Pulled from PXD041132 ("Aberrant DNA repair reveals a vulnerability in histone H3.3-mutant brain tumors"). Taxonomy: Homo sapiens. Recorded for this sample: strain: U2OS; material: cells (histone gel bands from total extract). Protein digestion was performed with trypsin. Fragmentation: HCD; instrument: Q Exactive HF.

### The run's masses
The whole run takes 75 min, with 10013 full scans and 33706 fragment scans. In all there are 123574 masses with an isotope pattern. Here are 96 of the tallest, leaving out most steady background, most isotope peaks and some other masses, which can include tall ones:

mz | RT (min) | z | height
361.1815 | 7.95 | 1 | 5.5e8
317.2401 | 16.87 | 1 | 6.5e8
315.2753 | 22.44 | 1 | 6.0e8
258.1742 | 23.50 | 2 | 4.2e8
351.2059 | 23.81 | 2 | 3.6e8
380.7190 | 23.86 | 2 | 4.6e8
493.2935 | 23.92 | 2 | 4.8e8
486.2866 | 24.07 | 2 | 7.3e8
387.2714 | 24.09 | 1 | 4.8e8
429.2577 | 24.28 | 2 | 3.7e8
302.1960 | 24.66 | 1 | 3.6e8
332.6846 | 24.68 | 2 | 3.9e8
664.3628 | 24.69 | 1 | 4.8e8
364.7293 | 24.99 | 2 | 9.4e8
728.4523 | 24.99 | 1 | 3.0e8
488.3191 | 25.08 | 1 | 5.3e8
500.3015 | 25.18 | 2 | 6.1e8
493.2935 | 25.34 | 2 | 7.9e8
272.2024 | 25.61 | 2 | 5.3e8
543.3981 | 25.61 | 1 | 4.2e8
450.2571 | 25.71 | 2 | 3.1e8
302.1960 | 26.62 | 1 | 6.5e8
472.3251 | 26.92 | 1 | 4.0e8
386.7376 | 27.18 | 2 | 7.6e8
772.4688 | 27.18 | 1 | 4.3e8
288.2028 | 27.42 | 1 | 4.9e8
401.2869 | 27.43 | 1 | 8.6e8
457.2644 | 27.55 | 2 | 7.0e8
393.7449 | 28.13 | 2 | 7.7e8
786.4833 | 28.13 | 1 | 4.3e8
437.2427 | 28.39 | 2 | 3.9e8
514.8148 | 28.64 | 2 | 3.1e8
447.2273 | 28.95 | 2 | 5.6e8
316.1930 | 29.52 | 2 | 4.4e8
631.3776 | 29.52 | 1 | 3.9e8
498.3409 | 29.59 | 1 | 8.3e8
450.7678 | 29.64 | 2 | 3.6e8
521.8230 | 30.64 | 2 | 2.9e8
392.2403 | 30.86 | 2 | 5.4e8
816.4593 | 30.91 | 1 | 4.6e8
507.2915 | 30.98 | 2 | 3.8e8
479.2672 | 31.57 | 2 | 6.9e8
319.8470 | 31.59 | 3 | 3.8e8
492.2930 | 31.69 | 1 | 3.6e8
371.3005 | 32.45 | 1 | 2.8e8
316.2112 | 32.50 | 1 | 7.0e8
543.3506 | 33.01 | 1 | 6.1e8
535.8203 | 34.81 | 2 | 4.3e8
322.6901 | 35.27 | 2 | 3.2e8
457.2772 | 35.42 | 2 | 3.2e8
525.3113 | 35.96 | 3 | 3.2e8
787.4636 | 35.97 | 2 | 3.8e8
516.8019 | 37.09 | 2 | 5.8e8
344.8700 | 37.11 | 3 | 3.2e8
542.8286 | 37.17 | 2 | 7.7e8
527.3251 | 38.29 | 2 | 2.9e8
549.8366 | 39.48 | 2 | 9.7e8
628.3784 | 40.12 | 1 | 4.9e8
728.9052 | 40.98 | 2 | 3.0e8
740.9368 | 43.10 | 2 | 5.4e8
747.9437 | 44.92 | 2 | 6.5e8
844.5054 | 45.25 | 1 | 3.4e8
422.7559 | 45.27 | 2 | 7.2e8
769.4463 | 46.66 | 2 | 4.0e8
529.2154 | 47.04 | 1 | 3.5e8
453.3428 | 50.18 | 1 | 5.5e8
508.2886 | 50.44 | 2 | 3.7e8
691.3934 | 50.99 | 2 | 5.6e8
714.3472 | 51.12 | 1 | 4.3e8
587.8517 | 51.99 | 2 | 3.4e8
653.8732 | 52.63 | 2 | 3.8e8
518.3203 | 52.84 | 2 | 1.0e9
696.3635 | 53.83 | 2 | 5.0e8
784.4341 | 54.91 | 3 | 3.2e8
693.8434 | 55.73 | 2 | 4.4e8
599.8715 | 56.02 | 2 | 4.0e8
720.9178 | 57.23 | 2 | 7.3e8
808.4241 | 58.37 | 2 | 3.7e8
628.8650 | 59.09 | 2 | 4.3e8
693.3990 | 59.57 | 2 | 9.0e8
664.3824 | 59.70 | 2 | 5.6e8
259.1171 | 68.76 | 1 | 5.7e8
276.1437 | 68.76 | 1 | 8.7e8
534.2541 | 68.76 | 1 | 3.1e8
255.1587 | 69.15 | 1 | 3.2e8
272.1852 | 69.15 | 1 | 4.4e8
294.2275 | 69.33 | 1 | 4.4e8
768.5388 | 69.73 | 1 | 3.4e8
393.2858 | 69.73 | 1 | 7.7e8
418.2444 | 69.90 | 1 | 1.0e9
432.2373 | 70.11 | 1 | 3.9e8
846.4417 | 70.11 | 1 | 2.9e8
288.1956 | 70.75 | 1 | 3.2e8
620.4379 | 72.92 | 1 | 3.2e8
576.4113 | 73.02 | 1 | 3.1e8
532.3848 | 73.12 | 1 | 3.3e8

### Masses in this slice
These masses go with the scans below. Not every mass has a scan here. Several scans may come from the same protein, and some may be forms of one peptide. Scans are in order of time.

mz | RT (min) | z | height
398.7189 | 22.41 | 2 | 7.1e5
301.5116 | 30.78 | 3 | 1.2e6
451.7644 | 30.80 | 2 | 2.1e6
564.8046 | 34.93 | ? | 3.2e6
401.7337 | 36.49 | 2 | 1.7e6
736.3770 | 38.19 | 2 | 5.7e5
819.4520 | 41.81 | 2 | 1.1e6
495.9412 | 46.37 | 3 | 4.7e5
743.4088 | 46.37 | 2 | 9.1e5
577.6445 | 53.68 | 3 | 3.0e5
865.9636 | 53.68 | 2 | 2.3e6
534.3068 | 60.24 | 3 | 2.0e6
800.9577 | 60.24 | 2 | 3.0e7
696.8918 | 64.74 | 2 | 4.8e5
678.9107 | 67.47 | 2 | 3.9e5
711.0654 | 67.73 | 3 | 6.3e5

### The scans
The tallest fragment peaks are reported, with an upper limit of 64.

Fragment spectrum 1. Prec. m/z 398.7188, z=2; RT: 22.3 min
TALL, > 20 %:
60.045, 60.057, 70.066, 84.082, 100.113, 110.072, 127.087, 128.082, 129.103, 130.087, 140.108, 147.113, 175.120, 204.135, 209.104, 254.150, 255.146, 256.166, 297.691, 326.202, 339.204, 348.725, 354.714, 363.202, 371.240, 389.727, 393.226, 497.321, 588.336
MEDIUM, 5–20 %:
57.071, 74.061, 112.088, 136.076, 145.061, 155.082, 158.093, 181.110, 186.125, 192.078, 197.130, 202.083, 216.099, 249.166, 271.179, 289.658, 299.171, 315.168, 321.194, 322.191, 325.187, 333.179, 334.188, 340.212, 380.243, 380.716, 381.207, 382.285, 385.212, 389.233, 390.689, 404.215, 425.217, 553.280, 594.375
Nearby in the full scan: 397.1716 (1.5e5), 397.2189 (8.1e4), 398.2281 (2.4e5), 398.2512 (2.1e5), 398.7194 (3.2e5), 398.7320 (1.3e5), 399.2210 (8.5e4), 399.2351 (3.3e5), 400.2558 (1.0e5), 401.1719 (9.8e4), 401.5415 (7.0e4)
Identified fragments:
147.113	y1 +K
204.135	y2 +G
333.179	y3 +E
404.215	y4 +A
588.336	y5 +K[Propionyl]
363.202	y6 2+ +H
209.104	b2 +AH
393.226	b3 +K[Propionyl]
129.103	y1-H2O
130.087	y1-NH3
186.125	y2-H2O
315.168	y3-H2O
181.110	a2
385.212	int(K[Propionyl]AE)
84.082	immonium K-NH3
110.072	immonium H
Peptide call: AHK[Propionyl]AEGK [90%]

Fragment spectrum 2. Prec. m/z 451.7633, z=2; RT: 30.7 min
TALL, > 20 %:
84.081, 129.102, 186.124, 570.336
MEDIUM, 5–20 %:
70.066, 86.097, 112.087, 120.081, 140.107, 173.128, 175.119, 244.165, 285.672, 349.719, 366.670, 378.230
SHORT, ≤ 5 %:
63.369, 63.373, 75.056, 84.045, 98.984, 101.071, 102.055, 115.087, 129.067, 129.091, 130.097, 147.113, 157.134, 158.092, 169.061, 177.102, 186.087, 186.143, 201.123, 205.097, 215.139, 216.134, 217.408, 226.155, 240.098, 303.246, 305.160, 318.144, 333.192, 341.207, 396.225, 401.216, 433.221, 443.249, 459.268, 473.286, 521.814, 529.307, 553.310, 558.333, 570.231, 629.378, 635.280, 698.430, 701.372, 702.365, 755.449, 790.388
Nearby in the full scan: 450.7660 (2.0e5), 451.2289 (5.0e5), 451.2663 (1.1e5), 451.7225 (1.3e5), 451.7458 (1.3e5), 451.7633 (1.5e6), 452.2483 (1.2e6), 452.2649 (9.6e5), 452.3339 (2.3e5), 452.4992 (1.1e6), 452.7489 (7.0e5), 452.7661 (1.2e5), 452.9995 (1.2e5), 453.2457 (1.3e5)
Identified fragments:
175.119	y1 +R
473.286	y3 +NK[Propionyl]
570.336	y4 +P
285.672	y4 2+
698.430	y5 +K
349.719	y5 2+
755.449	y6 +G
378.230	y6 2+
205.097	b2 +FG
333.192	b3 +K
158.092	y1-NH3
553.310	y4-NH3
341.207	y5-NH3 2+
177.102	a2
443.249	prec-NH3 2+
186.124	int(GK)
226.155	int(KP)
396.225	int(PNK[Propionyl])
70.066	immonium P
84.081	immonium K-NH3
112.087	immonium R-NH3
120.081	immonium F
Peptide call: FGKPNK[Propionyl]R [85%]

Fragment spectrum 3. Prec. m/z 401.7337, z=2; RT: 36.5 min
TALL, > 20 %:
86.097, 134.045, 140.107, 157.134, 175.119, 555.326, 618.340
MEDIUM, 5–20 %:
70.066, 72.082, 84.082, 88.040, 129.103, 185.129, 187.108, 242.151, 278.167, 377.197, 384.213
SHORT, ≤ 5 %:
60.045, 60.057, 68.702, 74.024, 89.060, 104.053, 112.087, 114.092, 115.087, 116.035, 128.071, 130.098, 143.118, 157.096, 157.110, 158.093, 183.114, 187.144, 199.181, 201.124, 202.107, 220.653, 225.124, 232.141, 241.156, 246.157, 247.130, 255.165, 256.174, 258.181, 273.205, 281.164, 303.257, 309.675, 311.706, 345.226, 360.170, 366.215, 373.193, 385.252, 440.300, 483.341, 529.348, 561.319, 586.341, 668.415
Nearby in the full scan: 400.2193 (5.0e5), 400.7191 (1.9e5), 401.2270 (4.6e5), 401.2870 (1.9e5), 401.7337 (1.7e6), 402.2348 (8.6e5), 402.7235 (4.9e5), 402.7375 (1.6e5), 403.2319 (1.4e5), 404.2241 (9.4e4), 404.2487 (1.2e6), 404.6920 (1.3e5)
Identified fragments:
175.119	y1 +R
246.157	y2 +A
377.197	y3 +M
561.319	y4 +K[Propionyl]
281.164	y4 2+
618.340	y5 +G
309.675	y5 2+
366.215	y6 2+ +I
185.129	b2 +AI
242.151	b3 +G
157.110	y1-H2O
158.093	y1-NH3
360.170	y3-NH3
157.134	a2
373.193	int(GK[Propionyl]M)
86.097	immonium L/I
104.053	immonium M
112.087	immonium R-NH3
Peptide call: AIGK[Propionyl]MAR [90%]

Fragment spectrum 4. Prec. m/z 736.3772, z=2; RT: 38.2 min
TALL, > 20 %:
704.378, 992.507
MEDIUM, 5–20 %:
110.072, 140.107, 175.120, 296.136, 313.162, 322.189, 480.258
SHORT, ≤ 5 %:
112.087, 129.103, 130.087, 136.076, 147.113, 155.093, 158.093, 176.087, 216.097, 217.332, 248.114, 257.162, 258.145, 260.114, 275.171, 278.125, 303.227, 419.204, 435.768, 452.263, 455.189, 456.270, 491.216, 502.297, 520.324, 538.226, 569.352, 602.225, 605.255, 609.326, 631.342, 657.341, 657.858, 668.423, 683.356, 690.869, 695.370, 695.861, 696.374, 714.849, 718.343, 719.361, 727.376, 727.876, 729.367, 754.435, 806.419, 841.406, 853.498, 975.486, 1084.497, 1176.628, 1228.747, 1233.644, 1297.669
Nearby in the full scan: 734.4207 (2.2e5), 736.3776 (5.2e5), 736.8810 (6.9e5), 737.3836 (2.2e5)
Identified fragments:
147.113	y1 +K
275.171	y2 +Q
502.297	y4 +NL
631.342	y5 +E
992.507	y8 +PTY
1176.628	y9 +K[Propionyl]
657.341	y10 2+ +H
296.136	b3 +ASH
480.258	b4 +K[Propionyl]
1084.497	b9
129.103	y1-H2O
130.087	y1-NH3
257.162	y2-H2O
258.145	y2-NH3
975.486	y8-NH3
278.125	b3-H2O
452.263	a4
727.376	prec-H2O 2+
727.876	prec-NH3 2+
491.216	int(PTYE)
605.255	int(PTYEN)
718.343	int(PTYENL)
110.072	immonium H
136.076	immonium Y
Peptide call: ASHK[Propionyl]PTYENLQK [90%]

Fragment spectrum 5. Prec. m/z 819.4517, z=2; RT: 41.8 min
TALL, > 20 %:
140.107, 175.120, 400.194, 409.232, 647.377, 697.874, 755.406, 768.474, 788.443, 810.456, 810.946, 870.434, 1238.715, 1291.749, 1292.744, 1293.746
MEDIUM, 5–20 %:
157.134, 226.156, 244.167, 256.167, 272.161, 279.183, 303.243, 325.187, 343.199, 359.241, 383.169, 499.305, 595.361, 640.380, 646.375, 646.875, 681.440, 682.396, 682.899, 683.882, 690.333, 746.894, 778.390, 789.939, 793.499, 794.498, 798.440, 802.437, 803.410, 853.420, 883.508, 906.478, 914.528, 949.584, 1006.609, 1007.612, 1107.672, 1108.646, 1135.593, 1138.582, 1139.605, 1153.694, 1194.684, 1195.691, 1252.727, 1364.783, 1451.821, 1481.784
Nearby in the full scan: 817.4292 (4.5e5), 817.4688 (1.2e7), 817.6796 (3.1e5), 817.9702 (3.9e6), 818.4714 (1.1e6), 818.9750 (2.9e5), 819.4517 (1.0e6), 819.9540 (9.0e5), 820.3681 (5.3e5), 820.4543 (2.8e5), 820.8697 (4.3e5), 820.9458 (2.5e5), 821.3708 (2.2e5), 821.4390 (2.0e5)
Identified fragments:
244.167	y2 +PK
681.440	y5 +PK[Propionyl]R
768.474	y6 +S
883.508	y7 +D
1238.715	y10 +LLE
400.194	b4
755.406	b7 +LLE
870.434	b8 +D
697.874	b12 2+
226.156	y2-H2O
383.169	b4-NH3
810.456	prec-H2O 2+
810.946	prec-NH3 2+
Peptide call: RAGDLLEDSPK[Propionyl]RPK [40%]

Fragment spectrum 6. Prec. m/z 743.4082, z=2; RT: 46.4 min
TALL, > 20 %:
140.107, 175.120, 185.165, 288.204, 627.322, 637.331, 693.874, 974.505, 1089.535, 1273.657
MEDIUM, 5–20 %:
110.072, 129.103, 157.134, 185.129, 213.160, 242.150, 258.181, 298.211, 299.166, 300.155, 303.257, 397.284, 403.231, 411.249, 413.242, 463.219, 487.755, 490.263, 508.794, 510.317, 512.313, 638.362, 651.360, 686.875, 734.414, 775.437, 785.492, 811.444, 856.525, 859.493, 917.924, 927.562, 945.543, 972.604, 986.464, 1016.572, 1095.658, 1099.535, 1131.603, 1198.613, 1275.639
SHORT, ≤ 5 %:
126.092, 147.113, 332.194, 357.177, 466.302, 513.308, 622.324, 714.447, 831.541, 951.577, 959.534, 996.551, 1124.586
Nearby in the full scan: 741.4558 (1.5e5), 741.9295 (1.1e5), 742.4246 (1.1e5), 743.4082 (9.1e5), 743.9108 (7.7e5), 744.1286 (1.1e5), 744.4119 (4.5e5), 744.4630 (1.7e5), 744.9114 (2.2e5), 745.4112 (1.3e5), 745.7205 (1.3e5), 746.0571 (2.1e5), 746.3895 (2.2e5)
Identified fragments:
175.120	y1 +R
288.204	y2 +L
403.231	y3 +D
490.263	y4 +S
627.322	y5 +H
811.444	y6 +K[Propionyl]
974.505	y7 +Y
487.755	y7 2+
1089.535	y8 +D
1273.657	y9 +K[Propionyl]
637.331	y9 2+
693.874	y10 2+ +L
213.160	b2 +VL
397.284	b3 +K[Propionyl]
512.313	b4 +D
859.493	b6 +YK[Propionyl]
996.551	b7 +H
1198.613	b9 +SD
185.165	a2
298.211	int(LK[Propionyl])
300.155	int(K[Propionyl]D)
413.242	int(LK[Propionyl]D)
463.219	int(K[Propionyl]DY)
110.072	immonium H
Peptide call: VLK[Propionyl]DYK[Propionyl]HSDLR [90%]

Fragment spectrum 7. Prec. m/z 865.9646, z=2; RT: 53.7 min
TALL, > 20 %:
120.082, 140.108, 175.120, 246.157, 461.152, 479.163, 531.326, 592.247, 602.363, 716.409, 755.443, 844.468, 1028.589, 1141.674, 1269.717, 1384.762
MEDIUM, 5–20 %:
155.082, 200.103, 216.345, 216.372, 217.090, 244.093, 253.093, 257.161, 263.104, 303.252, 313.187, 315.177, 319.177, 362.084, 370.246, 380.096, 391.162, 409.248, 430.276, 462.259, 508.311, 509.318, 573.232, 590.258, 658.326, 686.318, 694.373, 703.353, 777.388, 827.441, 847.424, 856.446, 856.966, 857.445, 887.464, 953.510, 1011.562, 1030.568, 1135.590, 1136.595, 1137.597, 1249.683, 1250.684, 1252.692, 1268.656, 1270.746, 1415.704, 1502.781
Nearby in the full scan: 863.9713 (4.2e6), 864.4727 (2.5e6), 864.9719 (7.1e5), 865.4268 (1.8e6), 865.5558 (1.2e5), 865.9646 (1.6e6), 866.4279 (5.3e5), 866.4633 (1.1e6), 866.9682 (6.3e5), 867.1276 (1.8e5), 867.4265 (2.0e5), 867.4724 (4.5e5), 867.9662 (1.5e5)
Identified fragments:
175.120	y1 +R
246.157	y2 +A
430.276	y3 +K[Propionyl]
531.326	y4 +T
602.363	y5 +A
716.409	y6 +N
844.468	y7 +Q
1028.589	y8 +K[Propionyl]
1141.674	y9 +L
1269.717	y10 +Q
1384.762	y11 +D
200.103	b3 +AGA
590.258	b6 +FDQ
887.464	b8 +LK[Propionyl]
827.441	y7-NH3
1011.562	y8-NH3
1252.692	y10-NH3
573.232	b6-NH3
686.318	b7-NH3
856.966	prec-H2O 2+
857.445	prec-NH3 2+
244.093	int(DQ)
263.104	int(FD)
313.187	int(K[Propionyl]Q)
391.162	int(FDQ)
120.082	immonium F
Peptide call: AGAFDQLK[Propionyl]QNATK[Propionyl]AR [90%]

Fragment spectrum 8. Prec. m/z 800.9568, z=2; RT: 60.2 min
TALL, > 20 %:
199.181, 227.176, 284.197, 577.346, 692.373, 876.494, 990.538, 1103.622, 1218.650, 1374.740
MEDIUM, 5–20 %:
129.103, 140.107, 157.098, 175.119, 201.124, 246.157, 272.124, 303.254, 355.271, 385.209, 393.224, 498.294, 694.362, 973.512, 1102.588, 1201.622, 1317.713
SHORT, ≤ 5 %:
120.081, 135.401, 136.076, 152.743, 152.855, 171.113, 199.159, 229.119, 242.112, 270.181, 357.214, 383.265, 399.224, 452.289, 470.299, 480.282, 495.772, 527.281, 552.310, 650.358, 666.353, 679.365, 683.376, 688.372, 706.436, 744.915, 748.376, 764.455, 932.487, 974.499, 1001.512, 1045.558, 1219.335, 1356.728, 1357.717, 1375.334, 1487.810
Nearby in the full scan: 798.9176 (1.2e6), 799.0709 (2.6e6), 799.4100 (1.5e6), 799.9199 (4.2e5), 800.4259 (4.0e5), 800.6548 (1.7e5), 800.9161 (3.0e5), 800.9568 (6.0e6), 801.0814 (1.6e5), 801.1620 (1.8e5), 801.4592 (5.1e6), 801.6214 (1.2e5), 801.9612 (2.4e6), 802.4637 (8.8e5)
Identified fragments:
175.119	y1 +R
246.157	y2 +A
393.224	y3 +F
577.346	y4 +K[Propionyl]
692.373	y5 +D
876.494	y6 +K[Propionyl]
990.538	y7 +N
495.772	y7 2+
1103.622	y8 +I
552.310	y8 2+
1218.650	y9 +D
1317.713	y10 +V
1374.740	y11 +G
1487.810	y12 +I
227.176	b2 +II
284.197	b3 +G
383.265	b4 +V
498.294	b5 +D
973.512	y7-NH3
1201.622	y9-NH3
650.358	y10-H2O 2+
1356.728	y11-H2O
1357.717	y11-NH3
679.365	y11-NH3 2+
480.282	b5-H2O
199.181	a2
355.271	a4
470.299	a5
129.103	int(GV-CO)
157.098	int(GV)
171.113	int(IG)
201.124	int(DI-CO)
229.119	int(DI)
270.181	int(IGV)
272.124	int(GVD)
385.209	int(IGVD)
527.281	int(DINK[Propionyl])
120.081	immonium F
Peptide call: IIGVDINK[Propionyl]DK[Propionyl]FAR [90%]

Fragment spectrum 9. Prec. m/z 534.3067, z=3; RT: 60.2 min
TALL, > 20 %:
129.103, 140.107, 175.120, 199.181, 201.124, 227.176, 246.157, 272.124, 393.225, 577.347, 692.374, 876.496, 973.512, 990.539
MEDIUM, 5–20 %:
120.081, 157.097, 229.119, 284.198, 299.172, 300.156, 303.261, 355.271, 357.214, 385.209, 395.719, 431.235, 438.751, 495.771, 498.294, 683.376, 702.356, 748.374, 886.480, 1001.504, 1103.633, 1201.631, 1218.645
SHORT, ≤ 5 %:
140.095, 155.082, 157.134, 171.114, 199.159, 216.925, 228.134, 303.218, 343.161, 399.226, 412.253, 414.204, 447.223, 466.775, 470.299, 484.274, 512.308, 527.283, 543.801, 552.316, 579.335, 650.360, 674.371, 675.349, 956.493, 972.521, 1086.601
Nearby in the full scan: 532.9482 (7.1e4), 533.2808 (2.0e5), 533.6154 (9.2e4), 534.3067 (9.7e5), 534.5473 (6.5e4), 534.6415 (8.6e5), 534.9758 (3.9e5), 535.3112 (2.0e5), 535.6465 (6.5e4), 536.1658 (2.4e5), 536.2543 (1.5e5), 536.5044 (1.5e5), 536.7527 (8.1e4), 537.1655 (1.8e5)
The same neutral mass as scan 8, in a different charge state and at about the same time. Shared peaks include scan 8's y4, y5, y6, y7, y7 2+, y8, y8 2+ and y9.
Identified fragments:
175.120	y1 +R
246.157	y2 +A
393.225	y3 +F
577.347	y4 +K[Propionyl]
692.374	y5 +D
876.496	y6 +K[Propionyl]
438.751	y6 2+
990.539	y7 +N
495.771	y7 2+
1103.633	y8 +I
552.316	y8 2+
1218.645	y9 +D
227.176	b2 +II
284.198	b3 +G
498.294	b5 +VD
675.349	y5-NH3
972.521	y7-H2O
973.512	y7-NH3
1086.601	y8-NH3
543.801	y8-NH3 2+
1201.631	y9-NH3
650.360	y10-H2O 2+
199.181	a2
470.299	a5
129.103	int(GV-CO)
157.097	int(GV)
171.114	int(IG)
201.124	int(DI-CO)
228.134	int(IN)
229.119	int(DI)
272.124	int(GVD)
299.172	int(NK[Propionyl])
300.156	int(K[Propionyl]D)
343.161	int(DIN)
385.209	int(IGVD)
412.253	int(INK[Propionyl])
447.223	int(DK[Propionyl]F)
484.274	int(K[Propionyl]DK[Propionyl])
527.283	int(DINK[Propionyl])
120.081	immonium F
Peptide call: IIGVDINK[Propionyl]DK[Propionyl]FAR [90%]

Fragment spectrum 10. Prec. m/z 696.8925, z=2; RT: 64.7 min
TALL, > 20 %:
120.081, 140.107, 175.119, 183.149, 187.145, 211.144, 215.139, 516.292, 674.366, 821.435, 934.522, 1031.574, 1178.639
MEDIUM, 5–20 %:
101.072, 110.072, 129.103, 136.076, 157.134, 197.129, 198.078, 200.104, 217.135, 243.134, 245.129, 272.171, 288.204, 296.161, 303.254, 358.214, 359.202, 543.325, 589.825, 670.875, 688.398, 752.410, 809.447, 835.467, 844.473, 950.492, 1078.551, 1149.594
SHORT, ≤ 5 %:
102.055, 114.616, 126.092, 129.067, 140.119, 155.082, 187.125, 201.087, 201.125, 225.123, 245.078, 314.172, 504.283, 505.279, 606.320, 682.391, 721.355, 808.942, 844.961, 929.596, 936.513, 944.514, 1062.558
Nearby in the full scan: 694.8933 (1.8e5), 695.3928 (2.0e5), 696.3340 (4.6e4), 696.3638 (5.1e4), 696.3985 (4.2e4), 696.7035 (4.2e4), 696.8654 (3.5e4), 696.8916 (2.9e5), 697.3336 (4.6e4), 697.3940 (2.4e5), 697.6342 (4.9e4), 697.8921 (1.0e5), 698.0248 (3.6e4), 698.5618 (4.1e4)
Identified fragments:
175.119	y1 +R
272.171	y2 +P
359.202	y3 +S
543.325	y4 +K[Propionyl]
674.366	y5 +M
821.435	y6 +F
934.522	y7 +L
1031.574	y8 +P
516.292	y8 2+
1178.639	y9 +F
589.825	y9 2+
215.139	b2 +TI
197.129	b2-H2O
187.145	a2
183.149	int(PL-CO)
211.144	int(PL)
217.135	int(FP-CO)
245.129	int(FP)
358.214	int(IFP)
505.279	int(FPLF)
120.081	immonium F
Peptide call: TIFPLFMK[Propionyl]SPR [90%]

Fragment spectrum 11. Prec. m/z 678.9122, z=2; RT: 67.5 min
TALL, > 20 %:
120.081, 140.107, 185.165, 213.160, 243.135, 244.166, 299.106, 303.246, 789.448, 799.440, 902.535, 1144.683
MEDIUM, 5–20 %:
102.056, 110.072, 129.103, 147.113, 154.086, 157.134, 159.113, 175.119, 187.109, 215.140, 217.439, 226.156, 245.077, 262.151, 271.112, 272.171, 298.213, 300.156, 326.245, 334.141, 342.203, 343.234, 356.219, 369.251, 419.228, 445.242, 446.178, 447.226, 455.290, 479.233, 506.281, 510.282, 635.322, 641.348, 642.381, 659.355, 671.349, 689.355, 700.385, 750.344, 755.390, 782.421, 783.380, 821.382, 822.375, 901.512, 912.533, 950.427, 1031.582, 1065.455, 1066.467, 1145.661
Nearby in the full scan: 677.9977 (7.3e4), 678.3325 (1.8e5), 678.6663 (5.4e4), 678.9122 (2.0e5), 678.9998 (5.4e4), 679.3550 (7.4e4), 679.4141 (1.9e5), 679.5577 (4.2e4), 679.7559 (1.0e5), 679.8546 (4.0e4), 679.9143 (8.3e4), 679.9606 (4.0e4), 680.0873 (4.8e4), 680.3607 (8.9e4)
Identified fragments:
147.113	y1 +K
244.166	y2 +P
343.234	y3 +V
642.381	y6 +ADI
789.448	y7 +F
902.535	y8 +L
1031.582	y9 +E
213.160	b2 +IV
326.245	b3 +L
455.290	b4 +E
901.512	b8
129.103	y1-H2O
226.156	y2-H2O
185.165	a2
300.156	int(ADI)
334.141	int(FAD)
342.203	int(VLE)
356.219	int(LEL)
447.226	int(LFAD)
102.056	immonium E
120.081	immonium F
Peptide call: IVLELFADIVPK [99%]

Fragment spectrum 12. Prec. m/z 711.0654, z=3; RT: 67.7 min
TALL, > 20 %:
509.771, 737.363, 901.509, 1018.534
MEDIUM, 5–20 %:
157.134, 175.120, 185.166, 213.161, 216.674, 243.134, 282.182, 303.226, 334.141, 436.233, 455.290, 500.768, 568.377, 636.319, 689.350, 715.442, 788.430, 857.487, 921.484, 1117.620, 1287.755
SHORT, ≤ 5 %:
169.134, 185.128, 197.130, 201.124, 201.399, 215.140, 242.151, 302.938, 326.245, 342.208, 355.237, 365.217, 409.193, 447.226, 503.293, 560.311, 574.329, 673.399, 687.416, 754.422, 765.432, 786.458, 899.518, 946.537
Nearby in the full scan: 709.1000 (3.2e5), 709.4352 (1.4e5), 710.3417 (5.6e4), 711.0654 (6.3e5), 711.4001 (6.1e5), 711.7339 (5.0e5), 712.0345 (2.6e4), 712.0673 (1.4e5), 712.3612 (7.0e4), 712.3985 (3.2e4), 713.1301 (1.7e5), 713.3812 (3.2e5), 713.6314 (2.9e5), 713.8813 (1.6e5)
Against scan 11, this peptide measures about 774.36 Da heavier. Recurring here: that scan's b2, b3, b4 and b8. Moved by the same mass: that scan's y1 to 921.484 (y7 here), y2 to 1018.534 (y8 here), y3 to 1117.620 (y9 here).
Identified fragments:
175.120	y1 +R
436.233	y3 +NF
636.319	y5 +AE
737.363	y6 +T
921.484	y7 +K[Propionyl]
1018.534	y8 +P
509.771	y8 2+
1117.620	y9 +V
213.161	b2 +IV
326.245	b3 +L
455.290	b4 +E
568.377	b5 +L
715.442	b6 +F
901.509	b8 +AD
500.768	y8-H2O 2+
185.166	a2
169.134	int(VP-CO)
197.130	int(VP)
215.140	int(LE-CO)
243.134	int(LE)
282.182	int(PK[Propionyl])
334.141	int(FAD)
447.226	int(LFAD)
503.293	int(LELF)
Peptide call: IVLELFADIVPK[Propionyl]TAENFR [90%]

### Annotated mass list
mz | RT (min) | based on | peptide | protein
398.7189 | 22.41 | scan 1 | AHK[Propionyl]AEGK | PRDX5
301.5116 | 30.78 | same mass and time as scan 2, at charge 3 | FGKPNK[Propionyl]R | HDGF (or a close relative)
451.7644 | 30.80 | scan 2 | FGKPNK[Propionyl]R | HDGF (or a close relative)
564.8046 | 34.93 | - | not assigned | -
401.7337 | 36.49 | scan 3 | AIGK[Propionyl]MAR | PPP3CA (or a close relative)
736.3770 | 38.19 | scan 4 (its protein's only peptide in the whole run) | ASHK[Propionyl]PTYENLQK | OARD1 (rests on one peptide)
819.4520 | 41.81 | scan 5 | RAGDLLEDSPK[Propionyl]RPK (only a guess) | HDGF, if the peptide is right
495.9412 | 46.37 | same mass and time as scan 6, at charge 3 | VLK[Propionyl]DYK[Propionyl]HSDLR | CAP2
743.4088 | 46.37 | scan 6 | VLK[Propionyl]DYK[Propionyl]HSDLR | CAP2
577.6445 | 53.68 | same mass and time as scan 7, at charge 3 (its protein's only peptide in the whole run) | AGAFDQLK[Propionyl]QNATK[Propionyl]AR | SRP54 (rests on one peptide)
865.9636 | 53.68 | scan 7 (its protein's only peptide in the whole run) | AGAFDQLK[Propionyl]QNATK[Propionyl]AR | SRP54 (rests on one peptide)
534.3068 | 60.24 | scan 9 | IIGVDINK[Propionyl]DK[Propionyl]FAR | ADH5
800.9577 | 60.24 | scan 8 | IIGVDINK[Propionyl]DK[Propionyl]FAR | ADH5
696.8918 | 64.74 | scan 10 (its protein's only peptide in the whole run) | TIFPLFMK[Propionyl]SPR | CTNNBL1 (rests on one peptide)
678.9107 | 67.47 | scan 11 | IVLELFADIVPK | PPID
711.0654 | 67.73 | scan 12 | IVLELFADIVPK[Propionyl]TAENFR | PPID

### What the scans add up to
- Scans 11 and 12: 2 peptides of Peptidyl-prolyl cis-trans isomerase D (PPID, Q08752). These scans cover residues 32-49 of its 370 residues.